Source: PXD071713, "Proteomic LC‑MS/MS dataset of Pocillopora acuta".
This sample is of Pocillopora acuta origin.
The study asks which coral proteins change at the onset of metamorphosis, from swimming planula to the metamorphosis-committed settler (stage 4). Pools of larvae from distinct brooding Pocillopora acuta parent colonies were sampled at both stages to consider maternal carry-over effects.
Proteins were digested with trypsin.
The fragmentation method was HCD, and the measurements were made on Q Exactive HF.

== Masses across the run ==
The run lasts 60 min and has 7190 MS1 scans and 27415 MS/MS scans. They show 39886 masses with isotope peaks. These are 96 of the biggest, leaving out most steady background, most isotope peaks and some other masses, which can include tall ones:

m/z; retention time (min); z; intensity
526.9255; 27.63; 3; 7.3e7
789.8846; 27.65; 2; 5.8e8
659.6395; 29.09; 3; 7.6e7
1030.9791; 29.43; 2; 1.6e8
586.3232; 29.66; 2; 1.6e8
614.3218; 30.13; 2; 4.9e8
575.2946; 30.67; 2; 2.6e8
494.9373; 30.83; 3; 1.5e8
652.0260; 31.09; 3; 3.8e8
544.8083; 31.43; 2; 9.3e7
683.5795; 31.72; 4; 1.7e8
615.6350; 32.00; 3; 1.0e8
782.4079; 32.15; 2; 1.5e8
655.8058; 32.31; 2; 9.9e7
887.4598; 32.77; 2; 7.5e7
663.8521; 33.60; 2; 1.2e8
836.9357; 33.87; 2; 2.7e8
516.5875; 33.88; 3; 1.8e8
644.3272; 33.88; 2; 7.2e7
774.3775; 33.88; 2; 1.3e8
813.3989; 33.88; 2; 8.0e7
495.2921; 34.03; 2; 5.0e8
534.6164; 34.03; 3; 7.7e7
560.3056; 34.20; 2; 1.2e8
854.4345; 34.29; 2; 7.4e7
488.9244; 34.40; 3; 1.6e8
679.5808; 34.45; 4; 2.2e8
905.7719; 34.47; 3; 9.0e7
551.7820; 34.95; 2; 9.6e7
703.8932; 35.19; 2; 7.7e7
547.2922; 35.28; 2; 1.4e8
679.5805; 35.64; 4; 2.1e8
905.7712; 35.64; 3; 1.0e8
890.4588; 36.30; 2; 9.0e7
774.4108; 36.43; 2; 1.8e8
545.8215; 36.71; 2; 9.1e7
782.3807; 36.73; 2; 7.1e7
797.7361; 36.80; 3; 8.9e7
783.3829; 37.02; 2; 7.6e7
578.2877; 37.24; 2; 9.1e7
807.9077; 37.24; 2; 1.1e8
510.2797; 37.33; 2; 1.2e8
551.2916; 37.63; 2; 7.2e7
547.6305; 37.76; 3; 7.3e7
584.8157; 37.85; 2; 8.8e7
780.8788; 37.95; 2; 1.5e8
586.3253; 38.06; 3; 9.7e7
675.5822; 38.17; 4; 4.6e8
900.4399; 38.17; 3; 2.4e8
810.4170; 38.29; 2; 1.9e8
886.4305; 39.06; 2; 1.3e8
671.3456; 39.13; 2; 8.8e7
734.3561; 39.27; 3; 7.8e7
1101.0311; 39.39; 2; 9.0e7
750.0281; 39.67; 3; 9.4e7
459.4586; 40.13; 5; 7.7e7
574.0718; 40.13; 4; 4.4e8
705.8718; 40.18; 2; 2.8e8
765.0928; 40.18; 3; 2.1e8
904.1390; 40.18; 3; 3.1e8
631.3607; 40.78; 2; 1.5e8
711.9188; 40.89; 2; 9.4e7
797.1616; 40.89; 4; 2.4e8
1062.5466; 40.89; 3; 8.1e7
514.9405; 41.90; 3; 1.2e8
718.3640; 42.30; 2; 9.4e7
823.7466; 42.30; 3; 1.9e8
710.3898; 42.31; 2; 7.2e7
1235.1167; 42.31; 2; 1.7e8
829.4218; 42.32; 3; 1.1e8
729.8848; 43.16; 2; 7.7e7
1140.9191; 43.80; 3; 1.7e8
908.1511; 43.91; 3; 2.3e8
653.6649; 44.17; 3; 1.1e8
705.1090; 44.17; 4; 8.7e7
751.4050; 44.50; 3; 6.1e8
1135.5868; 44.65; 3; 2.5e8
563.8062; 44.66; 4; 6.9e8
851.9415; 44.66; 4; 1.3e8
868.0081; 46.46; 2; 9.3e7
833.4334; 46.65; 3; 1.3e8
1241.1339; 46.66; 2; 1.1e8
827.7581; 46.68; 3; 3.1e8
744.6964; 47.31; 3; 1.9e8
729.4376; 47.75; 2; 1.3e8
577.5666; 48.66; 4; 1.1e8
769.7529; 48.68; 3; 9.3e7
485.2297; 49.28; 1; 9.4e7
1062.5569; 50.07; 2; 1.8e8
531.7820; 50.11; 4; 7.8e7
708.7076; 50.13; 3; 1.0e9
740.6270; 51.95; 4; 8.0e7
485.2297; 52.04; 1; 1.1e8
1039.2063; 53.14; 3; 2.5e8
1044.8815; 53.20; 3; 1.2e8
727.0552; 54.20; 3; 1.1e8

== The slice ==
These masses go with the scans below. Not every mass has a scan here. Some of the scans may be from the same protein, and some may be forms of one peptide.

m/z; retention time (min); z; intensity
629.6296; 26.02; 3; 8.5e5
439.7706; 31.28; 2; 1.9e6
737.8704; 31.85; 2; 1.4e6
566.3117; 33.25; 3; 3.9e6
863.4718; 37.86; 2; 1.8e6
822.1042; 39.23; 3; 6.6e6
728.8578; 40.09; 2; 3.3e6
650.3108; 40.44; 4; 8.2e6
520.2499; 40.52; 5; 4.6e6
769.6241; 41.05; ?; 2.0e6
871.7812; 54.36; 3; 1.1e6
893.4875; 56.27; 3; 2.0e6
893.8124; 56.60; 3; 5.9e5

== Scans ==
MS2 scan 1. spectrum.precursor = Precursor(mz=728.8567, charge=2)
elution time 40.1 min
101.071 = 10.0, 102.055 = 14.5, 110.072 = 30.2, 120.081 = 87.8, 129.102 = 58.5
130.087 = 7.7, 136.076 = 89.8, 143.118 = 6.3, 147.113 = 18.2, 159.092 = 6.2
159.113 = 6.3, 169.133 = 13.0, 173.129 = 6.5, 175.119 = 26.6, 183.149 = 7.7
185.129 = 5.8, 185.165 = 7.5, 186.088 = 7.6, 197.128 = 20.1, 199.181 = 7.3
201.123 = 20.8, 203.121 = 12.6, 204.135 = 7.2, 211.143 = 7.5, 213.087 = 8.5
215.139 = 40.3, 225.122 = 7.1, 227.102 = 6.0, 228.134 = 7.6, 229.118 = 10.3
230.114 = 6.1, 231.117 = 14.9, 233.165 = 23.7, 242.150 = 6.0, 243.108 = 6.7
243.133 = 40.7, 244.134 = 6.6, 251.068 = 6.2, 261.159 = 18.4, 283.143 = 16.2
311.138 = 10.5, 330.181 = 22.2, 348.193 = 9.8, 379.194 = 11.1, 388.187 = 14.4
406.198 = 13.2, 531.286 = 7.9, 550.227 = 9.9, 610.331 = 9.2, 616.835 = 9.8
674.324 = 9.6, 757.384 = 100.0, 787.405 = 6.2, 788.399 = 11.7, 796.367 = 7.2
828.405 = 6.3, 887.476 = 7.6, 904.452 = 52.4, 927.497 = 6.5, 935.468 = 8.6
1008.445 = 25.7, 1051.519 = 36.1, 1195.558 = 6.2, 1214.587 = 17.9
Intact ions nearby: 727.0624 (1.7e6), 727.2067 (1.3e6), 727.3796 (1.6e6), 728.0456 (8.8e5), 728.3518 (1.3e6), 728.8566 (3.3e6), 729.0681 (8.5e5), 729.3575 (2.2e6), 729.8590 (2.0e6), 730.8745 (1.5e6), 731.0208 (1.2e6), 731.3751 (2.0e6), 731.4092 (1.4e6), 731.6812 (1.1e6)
Peaks accounted for: 175.12 (y1), 531.29 (y4), 757.38 (y6), 379.19 (y6(2+)), 904.45 (y7), 1051.52 (y8), 1214.59 (y9), 243.13 (b2), 406.20 (b3), 225.12 (b2-H2O), 388.19 (b3-H2O), 102.06 (a1), 215.14 (a2), 227.10 (int. PE), 228.13 (int. NI), 283.14 (int. YF-CO), 311.14 (int. YF), 120.08 (Imm-F), 136.08 (Imm-Y)
Candidate peptides:
  ELYFFPENIER, very strong, 99%

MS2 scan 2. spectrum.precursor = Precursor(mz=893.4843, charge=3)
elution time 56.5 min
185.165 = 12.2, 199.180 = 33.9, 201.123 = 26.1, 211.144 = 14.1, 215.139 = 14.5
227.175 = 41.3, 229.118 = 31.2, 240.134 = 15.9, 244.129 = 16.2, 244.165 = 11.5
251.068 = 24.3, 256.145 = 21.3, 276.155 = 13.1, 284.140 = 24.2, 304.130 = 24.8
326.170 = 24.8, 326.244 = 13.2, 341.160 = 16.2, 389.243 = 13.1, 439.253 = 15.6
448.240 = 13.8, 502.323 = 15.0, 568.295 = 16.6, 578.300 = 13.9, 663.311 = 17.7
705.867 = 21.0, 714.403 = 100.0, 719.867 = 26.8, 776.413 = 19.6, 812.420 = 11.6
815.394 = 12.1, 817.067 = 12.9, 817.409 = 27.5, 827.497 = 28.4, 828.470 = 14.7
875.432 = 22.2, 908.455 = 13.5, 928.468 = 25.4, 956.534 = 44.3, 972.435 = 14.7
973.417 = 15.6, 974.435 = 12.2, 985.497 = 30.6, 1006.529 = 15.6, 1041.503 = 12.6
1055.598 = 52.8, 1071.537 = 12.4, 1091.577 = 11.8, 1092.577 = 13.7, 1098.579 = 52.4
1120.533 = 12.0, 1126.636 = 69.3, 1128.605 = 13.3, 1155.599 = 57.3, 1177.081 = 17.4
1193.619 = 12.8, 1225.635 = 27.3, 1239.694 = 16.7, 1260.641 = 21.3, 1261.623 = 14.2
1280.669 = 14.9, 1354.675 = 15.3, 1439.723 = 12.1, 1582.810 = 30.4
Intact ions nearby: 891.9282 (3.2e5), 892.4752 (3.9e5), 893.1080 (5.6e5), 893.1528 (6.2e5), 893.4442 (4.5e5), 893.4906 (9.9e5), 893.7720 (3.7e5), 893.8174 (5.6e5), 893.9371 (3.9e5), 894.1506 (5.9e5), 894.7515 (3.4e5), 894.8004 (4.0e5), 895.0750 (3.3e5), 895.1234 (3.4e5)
Peaks accounted for: 389.24 (y3), 1225.64 (y10), 1354.68 (y11), 1582.81 (y13), 1120.53 (y20(2+)), 1177.08 (y21(2+)), 227.18 (b2), 326.24 (b3), 1193.62 (b12-H2O), 199.18 (a2)
Candidate peptides:
  ILVLDEATAAVDLETDELIQHTIR, moderate, 80%
  FGIAHAM[+15.9949]ALGLGPWLAVEIPDLIEK at M+1, very weak, 5%
More than one peptide fits the precursor and some of the fragments.

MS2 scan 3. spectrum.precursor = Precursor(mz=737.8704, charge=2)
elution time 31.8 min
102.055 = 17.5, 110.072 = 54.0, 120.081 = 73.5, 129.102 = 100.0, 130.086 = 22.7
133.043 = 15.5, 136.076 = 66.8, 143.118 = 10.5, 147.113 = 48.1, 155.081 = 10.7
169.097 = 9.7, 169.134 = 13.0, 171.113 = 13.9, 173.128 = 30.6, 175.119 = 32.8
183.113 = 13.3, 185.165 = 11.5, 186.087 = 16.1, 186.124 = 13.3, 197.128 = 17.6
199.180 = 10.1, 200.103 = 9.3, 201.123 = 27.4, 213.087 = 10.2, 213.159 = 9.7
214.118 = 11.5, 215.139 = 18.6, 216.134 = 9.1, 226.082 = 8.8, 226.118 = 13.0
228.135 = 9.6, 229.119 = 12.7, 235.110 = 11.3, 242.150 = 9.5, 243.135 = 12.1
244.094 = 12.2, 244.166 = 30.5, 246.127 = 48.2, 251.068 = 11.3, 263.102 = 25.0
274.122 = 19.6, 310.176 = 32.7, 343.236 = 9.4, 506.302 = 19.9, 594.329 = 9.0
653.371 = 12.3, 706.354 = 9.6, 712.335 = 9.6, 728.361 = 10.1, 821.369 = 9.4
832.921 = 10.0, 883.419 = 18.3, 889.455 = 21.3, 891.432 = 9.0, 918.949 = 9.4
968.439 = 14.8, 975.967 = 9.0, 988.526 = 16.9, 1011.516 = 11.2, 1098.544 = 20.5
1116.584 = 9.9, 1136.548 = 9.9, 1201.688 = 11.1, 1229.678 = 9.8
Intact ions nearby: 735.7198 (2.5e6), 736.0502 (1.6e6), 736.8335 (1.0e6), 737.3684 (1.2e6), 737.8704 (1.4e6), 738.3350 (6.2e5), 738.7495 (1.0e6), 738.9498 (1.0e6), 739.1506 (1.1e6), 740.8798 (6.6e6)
Peaks accounted for: 147.11 (y1), 310.18 (y2), 506.30 (y4), 653.37 (y5), 883.42 (y7), 1011.52 (y8), 1098.54 (y9), 263.10 (b2), 821.37 (b7), 968.44 (b8), 129.10 (y1-H2O), 130.09 (y1-NH3), 235.11 (a2), 728.36 (parent-H2O(2+)), 120.08 (Imm-F), 136.08 (Imm-Y)
Candidate peptides:
  FDISKDDFPVYK at M+1, very strong, 99%

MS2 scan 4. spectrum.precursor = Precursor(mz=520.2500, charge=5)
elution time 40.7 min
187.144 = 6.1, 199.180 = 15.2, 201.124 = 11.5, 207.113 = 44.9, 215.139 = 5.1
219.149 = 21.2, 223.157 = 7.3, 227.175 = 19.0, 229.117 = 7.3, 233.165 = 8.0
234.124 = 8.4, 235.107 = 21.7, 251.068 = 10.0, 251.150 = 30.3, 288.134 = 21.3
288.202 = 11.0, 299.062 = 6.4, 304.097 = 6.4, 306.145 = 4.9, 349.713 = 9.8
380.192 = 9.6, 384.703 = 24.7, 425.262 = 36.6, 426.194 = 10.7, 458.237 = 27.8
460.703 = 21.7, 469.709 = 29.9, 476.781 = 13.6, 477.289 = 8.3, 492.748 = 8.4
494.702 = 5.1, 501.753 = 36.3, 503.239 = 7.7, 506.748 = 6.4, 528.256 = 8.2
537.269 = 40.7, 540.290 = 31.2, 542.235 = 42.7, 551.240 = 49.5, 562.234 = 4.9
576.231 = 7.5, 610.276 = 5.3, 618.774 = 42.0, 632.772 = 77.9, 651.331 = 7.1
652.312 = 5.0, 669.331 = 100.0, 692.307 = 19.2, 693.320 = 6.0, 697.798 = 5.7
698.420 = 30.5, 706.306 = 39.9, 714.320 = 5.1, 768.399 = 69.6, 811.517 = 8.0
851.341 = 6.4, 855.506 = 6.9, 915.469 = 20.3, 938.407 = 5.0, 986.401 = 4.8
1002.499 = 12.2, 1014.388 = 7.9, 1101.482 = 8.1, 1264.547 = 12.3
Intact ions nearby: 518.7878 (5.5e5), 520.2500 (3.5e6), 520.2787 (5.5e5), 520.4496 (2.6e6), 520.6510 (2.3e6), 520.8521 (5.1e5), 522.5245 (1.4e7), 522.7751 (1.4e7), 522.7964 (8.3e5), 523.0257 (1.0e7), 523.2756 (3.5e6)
Peaks accounted for: 288.20 (y2), 425.26 (y3), 540.29 (y4), 669.33 (y5), 768.40 (y6), 384.70 (y6(2+)), 915.47 (y7), 458.24 (y7(2+)), 1002.50 (y8), 501.75 (y8(2+)), 537.27 (y9(2+)), 251.15 (b2), 380.19 (b3), 714.32 (b6), 426.19 (b7(2+)), 938.41 (b8), 469.71 (b8(2+)), 1101.48 (b9), 551.24 (b9(2+)), 1264.55 (b10), 632.77 (b10(2+)), 706.31 (b11(2+)), 492.75 (y8-H2O(2+)), 460.70 (b8-H2O(2+)), 542.24 (b9-H2O(2+)), 697.80 (b11-NH3(2+)), 223.16 (a2), 201.12 (int. VE-CO), 207.11 (int. SF-CO), 229.12 (int. VE), 235.11 (int. SF), 288.13 (int. ASF-H2O), 306.15 (int. ASF)
Candidate peptides:
  LHEGYNHSYYFIASFVEDHIR, very strong, 99%

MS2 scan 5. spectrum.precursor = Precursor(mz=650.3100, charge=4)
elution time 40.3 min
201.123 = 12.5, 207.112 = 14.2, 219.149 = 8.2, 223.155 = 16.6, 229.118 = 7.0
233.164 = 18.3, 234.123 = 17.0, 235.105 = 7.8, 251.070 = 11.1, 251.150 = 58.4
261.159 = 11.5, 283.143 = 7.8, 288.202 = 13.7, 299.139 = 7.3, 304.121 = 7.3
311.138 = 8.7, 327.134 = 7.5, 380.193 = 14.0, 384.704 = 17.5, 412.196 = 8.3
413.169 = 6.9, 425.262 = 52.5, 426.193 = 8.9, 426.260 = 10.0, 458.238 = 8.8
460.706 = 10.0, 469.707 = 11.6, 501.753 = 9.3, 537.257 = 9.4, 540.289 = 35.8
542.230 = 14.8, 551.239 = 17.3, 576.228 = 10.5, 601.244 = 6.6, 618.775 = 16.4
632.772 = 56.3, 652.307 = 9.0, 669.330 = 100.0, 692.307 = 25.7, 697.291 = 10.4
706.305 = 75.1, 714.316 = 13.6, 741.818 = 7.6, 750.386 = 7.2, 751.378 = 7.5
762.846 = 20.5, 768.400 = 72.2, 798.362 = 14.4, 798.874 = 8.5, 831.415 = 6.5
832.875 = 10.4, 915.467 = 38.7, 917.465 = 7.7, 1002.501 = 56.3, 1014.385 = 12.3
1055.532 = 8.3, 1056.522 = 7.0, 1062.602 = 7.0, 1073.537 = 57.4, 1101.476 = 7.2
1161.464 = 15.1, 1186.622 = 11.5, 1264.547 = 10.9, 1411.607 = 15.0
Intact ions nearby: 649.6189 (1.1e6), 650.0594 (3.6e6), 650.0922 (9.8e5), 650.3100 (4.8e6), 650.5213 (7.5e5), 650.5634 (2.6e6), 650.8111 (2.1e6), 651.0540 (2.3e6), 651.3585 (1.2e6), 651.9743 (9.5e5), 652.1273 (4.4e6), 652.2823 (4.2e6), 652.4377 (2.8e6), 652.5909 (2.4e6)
Peaks accounted for: 288.20 (y2), 425.26 (y3), 540.29 (y4), 669.33 (y5), 768.40 (y6), 384.70 (y6(2+)), 915.47 (y7), 458.24 (y7(2+)), 1002.50 (y8), 501.75 (y8(2+)), 1073.54 (y9), 1186.62 (y10), 251.15 (b2), 380.19 (b3), 714.32 (b6), 426.19 (b7(2+)), 469.71 (b8(2+)), 1101.48 (b9), 551.24 (b9(2+)), 1264.55 (b10), 632.77 (b10(2+)), 1411.61 (b11), 706.31 (b11(2+)), 762.85 (b12(2+)), 798.36 (b13(2+)), 652.31 (y5-NH3), 750.39 (y6-H2O), 751.38 (y6-NH3), 1055.53 (y9-H2O), 697.29 (b6-NH3), 460.71 (b8-H2O(2+)), 832.88 (b14-H2O(2+)), 223.16 (a2), 201.12 (int. VE-CO), 207.11 (int. SF-CO), 229.12 (int. VE), 233.16 (int. FI-CO), 235.11 (int. SF), 261.16 (int. FI), 283.14 (int. YF-CO), 299.14 (int. YY-CO), 311.14 (int. YF), 327.13 (int. YY)
Candidate peptides:
  LHEGYNHSYYFIASFVEDHIR at M+1, very strong, 99%

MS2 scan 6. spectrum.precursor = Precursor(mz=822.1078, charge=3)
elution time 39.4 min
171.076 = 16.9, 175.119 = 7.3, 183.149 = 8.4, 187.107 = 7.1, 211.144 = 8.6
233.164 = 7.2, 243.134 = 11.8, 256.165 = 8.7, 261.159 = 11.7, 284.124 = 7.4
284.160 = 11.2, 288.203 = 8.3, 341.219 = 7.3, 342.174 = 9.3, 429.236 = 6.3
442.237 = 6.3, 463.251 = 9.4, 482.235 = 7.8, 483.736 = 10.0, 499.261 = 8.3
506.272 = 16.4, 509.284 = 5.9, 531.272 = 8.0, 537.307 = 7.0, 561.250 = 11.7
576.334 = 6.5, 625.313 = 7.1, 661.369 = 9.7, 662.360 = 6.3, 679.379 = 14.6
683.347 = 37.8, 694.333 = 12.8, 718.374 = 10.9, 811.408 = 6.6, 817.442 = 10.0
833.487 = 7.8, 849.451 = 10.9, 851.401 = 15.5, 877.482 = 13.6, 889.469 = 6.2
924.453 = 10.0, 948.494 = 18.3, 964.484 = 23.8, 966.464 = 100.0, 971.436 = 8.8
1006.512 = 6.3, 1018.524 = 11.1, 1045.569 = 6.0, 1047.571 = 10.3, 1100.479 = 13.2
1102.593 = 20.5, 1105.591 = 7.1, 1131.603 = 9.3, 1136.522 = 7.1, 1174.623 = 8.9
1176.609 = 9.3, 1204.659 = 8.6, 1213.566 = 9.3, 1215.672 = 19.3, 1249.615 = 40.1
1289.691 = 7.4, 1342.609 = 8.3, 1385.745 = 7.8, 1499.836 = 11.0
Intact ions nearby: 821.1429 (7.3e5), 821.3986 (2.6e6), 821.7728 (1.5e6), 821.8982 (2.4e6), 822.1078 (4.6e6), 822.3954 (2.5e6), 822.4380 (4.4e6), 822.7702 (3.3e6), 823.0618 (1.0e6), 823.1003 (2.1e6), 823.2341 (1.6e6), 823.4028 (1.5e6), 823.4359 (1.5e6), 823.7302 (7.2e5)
Peaks accounted for: 463.25 (y4), 576.33 (y5), 948.49 (y9), 1047.57 (y10), 1176.61 (y11), 1289.69 (y12), 1499.84 (y14), 482.24 (b5), 851.40 (b9), 964.48 (b10), 531.27 (b11(2+)), 1174.62 (b12), 1385.75 (y13-NH3)
Candidate peptides:
  HSGLSPSGQLPILEVDGTVLTQSK at M+1, strong, 90%

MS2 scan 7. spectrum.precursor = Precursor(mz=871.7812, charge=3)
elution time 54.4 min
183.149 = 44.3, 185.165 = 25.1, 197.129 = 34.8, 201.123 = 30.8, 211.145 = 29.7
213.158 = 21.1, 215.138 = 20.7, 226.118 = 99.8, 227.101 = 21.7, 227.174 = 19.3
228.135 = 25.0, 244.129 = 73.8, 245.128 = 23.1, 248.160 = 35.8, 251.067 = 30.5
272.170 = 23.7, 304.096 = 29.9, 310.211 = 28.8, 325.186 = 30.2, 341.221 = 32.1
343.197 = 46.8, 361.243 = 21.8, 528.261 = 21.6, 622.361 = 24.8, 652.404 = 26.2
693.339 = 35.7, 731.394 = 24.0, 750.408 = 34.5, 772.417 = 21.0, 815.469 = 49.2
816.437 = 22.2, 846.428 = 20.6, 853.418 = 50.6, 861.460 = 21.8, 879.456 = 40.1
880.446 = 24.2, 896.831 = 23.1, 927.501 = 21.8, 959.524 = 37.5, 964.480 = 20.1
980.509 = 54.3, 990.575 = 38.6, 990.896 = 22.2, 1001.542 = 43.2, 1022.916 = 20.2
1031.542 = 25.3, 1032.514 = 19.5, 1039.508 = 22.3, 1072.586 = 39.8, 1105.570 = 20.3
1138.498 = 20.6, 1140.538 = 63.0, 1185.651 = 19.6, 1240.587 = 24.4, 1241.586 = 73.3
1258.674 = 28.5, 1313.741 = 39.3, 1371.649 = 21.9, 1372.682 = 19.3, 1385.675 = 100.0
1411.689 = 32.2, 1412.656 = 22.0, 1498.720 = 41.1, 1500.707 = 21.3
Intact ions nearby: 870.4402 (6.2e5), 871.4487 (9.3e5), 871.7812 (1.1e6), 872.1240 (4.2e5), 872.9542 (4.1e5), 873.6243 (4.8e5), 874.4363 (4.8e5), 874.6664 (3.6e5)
Peaks accounted for: 248.16 (y2), 361.24 (y3), 622.36 (y5), 750.41 (y6), 879.46 (y7), 980.51 (y8), 1140.54 (y9), 1241.59 (y10), 1411.69 (y12), 1498.72 (y13), 244.13 (b2), 343.20 (b3), 652.40 (b6), 815.47 (b7), 1001.54 (b8), 1258.67 (b11), 861.46 (y7-H2O), 226.12 (b2-H2O), 227.10 (b2-NH3), 325.19 (b3-H2O), 185.17 (int. VL-CO), 197.13 (int. VP), 201.12 (int. LS), 213.16 (int. VL), 215.14 (int. LT), 310.21 (int. PVL)
Candidate peptides:
  DKVPVLYWLSGLTC[+57.0215]TEQNFITK at M+1, very strong, 99%

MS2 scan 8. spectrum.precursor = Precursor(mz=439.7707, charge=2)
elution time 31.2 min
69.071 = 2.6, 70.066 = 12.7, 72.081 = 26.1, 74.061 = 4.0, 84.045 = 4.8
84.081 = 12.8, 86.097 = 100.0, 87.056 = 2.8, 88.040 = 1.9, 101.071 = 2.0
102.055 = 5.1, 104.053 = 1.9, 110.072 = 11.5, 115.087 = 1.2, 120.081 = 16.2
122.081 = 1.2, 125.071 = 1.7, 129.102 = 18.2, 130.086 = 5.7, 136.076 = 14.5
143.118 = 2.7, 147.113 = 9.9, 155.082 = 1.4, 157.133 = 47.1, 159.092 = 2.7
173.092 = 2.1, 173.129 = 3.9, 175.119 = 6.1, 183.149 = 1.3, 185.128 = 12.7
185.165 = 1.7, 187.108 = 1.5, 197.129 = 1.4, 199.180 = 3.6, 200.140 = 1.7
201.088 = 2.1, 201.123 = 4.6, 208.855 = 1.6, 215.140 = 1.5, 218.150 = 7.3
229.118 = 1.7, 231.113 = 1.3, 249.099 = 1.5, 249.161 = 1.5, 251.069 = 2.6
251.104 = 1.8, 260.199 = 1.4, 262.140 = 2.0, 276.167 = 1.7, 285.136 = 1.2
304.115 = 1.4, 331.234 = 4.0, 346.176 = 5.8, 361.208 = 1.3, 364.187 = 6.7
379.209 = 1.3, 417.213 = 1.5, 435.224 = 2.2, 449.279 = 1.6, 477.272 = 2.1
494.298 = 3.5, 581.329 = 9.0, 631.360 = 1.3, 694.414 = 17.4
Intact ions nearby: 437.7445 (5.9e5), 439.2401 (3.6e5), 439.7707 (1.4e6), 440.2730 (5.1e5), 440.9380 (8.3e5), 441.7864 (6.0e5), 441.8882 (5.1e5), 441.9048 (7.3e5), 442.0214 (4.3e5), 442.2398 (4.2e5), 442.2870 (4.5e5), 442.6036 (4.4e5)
Peaks accounted for: 147.11 (y1), 218.15 (y2), 331.23 (y3), 494.30 (y4), 581.33 (y5), 694.41 (y6), 185.13 (b2), 129.10 (y1-H2O), 130.09 (y1-NH3), 200.14 (y2-H2O), 201.12 (y2-NH3), 477.27 (y4-NH3), 157.13 (a2), 251.10 (int. SY), 346.18 (int. LSY-H2O), 364.19 (int. LSY), 435.22 (int. SYLA), 84.08 (Imm-K-NH3), 86.10 (Imm-L/I), 136.08 (Imm-Y)
Candidate peptides:
  AILSYLAK, very strong, 99%

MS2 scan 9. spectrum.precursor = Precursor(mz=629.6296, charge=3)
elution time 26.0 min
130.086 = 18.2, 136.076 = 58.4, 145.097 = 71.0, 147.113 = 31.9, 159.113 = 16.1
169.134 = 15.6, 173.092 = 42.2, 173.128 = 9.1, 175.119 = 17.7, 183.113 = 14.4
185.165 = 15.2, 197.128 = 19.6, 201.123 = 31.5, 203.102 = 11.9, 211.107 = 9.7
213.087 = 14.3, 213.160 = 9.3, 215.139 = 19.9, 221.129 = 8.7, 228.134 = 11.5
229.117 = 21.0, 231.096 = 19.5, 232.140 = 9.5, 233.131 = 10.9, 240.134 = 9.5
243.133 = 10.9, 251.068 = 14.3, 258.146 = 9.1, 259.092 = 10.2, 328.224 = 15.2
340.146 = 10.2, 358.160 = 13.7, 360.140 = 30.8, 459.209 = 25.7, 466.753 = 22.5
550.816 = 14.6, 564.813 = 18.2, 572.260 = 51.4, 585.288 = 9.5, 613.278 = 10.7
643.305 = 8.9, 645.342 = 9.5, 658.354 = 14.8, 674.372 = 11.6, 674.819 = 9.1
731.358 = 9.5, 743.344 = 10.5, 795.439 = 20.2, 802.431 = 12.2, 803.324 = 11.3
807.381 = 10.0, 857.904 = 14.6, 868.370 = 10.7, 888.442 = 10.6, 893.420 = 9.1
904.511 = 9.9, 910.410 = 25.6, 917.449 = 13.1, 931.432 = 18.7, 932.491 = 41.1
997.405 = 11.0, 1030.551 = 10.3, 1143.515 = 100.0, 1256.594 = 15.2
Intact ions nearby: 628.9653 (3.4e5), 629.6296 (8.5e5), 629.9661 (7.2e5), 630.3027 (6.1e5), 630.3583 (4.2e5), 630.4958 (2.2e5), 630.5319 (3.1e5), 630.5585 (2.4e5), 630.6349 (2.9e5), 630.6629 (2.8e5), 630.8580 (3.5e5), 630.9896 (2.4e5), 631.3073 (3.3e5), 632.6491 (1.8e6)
Peaks accounted for: 147.11 (y1), 643.31 (y5), 931.43 (y7), 1143.52 (y9), 572.26 (y9(2+)), 1256.59 (y10), 807.38 (y13(2+)), 857.90 (y14(2+)), 893.42 (y15(2+)), 173.09 (b2), 130.09 (y1-NH3), 258.15 (y2-H2O), 613.28 (b6-H2O), 145.10 (a2), 185.17 (int. VI-CO), 201.12 (int. EV-CO), 203.10 (int. TE-CO), 211.11 (int. EV-H2O), 213.09 (int. PD), 213.16 (int. VI), 229.12 (int. EV), 231.10 (int. TE), 259.09 (int. EE), 358.16 (int. EEV), 360.14 (int. TEE), 459.21 (int. TEEV), 136.08 (Imm-Y)
Candidate peptides:
  TATEEVIPDKC[+57.0215]GYFEK, very strong, 99%

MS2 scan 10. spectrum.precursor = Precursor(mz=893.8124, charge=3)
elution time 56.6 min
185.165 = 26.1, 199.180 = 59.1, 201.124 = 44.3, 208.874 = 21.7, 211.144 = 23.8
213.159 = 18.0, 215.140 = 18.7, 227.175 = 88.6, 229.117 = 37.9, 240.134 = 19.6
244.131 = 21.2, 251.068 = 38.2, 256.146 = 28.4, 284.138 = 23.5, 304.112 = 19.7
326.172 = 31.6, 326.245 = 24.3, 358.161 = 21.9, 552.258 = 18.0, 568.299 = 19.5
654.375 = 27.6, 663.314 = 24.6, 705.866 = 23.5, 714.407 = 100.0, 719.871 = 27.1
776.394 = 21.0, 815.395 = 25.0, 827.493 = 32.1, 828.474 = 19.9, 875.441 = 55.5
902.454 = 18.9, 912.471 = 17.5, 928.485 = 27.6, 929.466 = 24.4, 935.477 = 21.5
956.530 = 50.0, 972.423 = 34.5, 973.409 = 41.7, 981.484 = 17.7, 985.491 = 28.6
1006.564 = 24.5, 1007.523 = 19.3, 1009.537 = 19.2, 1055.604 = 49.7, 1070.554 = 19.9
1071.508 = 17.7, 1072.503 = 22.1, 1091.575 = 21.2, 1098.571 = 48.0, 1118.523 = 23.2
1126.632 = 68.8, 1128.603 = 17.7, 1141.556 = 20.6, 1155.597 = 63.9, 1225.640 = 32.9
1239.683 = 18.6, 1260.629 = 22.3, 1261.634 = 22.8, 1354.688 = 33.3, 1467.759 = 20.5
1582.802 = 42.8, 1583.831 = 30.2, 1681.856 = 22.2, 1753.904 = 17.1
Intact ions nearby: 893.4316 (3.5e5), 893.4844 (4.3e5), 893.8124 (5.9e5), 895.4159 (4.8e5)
Peaks accounted for: 654.38 (y5), 1225.64 (y10), 1354.69 (y11), 1467.76 (y12), 1582.80 (y13), 1681.86 (y14), 912.47 (y16(2+)), 227.18 (b2), 326.25 (b3), 199.18 (a2)
Candidate peptides:
  ILVLDEATAAVDLETDELIQHTIR at M+1, strong, 90%

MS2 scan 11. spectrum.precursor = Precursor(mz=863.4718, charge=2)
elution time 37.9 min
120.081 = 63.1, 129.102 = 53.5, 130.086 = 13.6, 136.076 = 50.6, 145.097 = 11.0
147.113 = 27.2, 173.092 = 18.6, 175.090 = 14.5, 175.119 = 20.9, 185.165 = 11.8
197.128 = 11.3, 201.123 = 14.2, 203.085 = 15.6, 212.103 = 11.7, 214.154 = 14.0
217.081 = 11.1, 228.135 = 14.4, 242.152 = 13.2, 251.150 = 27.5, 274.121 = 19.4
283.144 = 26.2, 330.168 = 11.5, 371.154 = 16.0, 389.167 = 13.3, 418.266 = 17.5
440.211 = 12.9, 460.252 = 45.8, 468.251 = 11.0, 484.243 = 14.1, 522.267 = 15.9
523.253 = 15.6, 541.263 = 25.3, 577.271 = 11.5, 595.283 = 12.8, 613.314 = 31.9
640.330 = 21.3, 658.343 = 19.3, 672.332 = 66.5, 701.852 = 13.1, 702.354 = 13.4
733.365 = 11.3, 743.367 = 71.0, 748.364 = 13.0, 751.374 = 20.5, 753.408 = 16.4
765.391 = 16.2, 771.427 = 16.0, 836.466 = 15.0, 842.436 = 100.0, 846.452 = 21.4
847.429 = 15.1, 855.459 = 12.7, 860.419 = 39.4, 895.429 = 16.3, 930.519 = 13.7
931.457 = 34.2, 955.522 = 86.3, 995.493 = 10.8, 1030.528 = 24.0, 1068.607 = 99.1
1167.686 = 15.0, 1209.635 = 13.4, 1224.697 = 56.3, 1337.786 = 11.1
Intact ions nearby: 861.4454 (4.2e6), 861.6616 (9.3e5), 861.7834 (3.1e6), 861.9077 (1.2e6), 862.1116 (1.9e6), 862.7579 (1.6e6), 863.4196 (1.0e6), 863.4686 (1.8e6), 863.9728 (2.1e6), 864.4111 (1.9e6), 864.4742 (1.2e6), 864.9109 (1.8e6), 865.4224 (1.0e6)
Peaks accounted for: 175.12 (y1), 460.25 (y4), 672.33 (y6), 743.37 (y7), 842.44 (y8), 955.52 (y9), 1068.61 (y10), 1167.69 (y11), 1224.70 (y12), 1337.79 (y13), 173.09 (b2), 389.17 (b4), 658.34 (b7), 771.43 (b8), 371.15 (b4-H2O), 484.24 (b5-H2O), 541.26 (b6-H2O), 640.33 (b7-H2O), 753.41 (b8-H2O), 145.10 (a2), 217.08 (int. SE), 330.17 (int. SEL)
Candidate peptides:
  TASELGVLIVAPDTSPR, very strong, 99%

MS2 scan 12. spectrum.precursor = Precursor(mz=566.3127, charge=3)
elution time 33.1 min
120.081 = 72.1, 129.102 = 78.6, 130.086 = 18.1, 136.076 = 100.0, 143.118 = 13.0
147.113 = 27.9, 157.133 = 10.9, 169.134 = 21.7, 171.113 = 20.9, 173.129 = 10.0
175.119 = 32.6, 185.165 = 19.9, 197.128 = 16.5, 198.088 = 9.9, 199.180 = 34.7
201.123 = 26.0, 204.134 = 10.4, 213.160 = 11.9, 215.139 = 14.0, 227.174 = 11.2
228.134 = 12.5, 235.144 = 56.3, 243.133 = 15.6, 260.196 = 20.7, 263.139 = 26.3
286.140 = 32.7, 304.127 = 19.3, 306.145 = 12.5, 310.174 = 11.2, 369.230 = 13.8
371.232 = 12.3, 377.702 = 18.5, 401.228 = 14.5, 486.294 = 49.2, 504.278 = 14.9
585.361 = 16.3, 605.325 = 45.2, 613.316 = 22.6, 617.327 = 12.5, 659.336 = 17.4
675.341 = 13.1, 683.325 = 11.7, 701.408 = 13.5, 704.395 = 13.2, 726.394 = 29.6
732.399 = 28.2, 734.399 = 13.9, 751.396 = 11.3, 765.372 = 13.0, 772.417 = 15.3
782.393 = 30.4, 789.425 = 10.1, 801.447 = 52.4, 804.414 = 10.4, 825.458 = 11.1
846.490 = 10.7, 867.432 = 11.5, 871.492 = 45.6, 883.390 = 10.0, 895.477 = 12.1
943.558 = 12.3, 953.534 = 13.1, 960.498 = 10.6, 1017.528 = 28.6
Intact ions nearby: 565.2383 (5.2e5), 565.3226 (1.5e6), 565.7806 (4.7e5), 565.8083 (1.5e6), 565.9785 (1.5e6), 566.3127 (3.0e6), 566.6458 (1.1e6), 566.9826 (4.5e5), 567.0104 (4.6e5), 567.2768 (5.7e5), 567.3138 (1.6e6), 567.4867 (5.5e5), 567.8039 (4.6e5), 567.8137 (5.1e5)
Peaks accounted for: 147.11 (y1), 204.13 (y2), 504.28 (y6), 605.33 (y7), 704.40 (y8), 801.45 (y9), 401.23 (y9(2+)), 683.33 (b6), 782.39 (b7), 895.48 (b8), 129.10 (y1-H2O), 130.09 (y1-NH3), 765.37 (b7-NH3), 120.08 (Imm-F)
Candidate peptides:
  GNFLHNVLPVTGSGVGK at M+1, very strong, 99%

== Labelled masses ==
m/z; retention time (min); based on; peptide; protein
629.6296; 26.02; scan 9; TATEEVIPDKC[+57.0215]GYFEK; Glutathione S-transferase (A0AAU9XC02)
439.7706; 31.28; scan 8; AILSYLAK; Glutathione S-transferase (A0AAU9XC02)
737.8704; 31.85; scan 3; FDISKDDFPVYK at M+1; Endoplasmic reticulum resident protein 29 (A0AAU9WEA6)
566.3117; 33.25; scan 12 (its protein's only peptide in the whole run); GNFLHNVLPVTGSGVGK at M+1; C-type lectin domain-containing protein (A0A3M6TB19) (rests on one peptide)
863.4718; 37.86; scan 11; TASELGVLIVAPDTSPR; S-formylglutathione hydrolase (A0A3M6UT97)
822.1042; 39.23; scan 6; HSGLSPSGQLPILEVDGTVLTQSK at M+1; Glutathione S-transferase (A0AAU9XC02)
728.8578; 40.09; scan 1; ELYFFPENIER; Uncharacterized protein (A0A3M6UC29)
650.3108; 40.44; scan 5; LHEGYNHSYYFIASFVEDHIR at M+1; S-formylglutathione hydrolase (A0A3M6UT97)
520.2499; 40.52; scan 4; LHEGYNHSYYFIASFVEDHIR; S-formylglutathione hydrolase (A0A3M6UT97)
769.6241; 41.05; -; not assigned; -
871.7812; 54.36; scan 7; DKVPVLYWLSGLTC[+57.0215]TEQNFITK at M+1; S-formylglutathione hydrolase (A0A3M6UT97)
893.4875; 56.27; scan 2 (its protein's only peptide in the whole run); ILVLDEATAAVDLETDELIQHTIR (uncertain); ABC-type glutathione-S-conjugate transporter (A0A3M6TVT7), if the peptide is right (rests on one peptide)
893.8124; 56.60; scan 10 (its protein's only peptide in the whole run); ILVLDEATAAVDLETDELIQHTIR at M+1; ABC-type glutathione-S-conjugate transporter (A0A3M6TVT7) (rests on one peptide)

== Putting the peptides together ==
- Scans 4, 5, 7 and 11: 3 peptides of S-formylglutathione hydrolase (pdam_00006312, A0A3M6UT97, Pocillopora damicornis). These scans cover residues 43-64, 70-86 and 253-273 of its 281 residues.
- Scans 6, 8 and 9: 3 peptides of Glutathione S-transferase (PMEA_00020779, A0AAU9XC02, Pocillopora meandrina). These scans cover residues 94-125 and 172-187 of its 264 residues.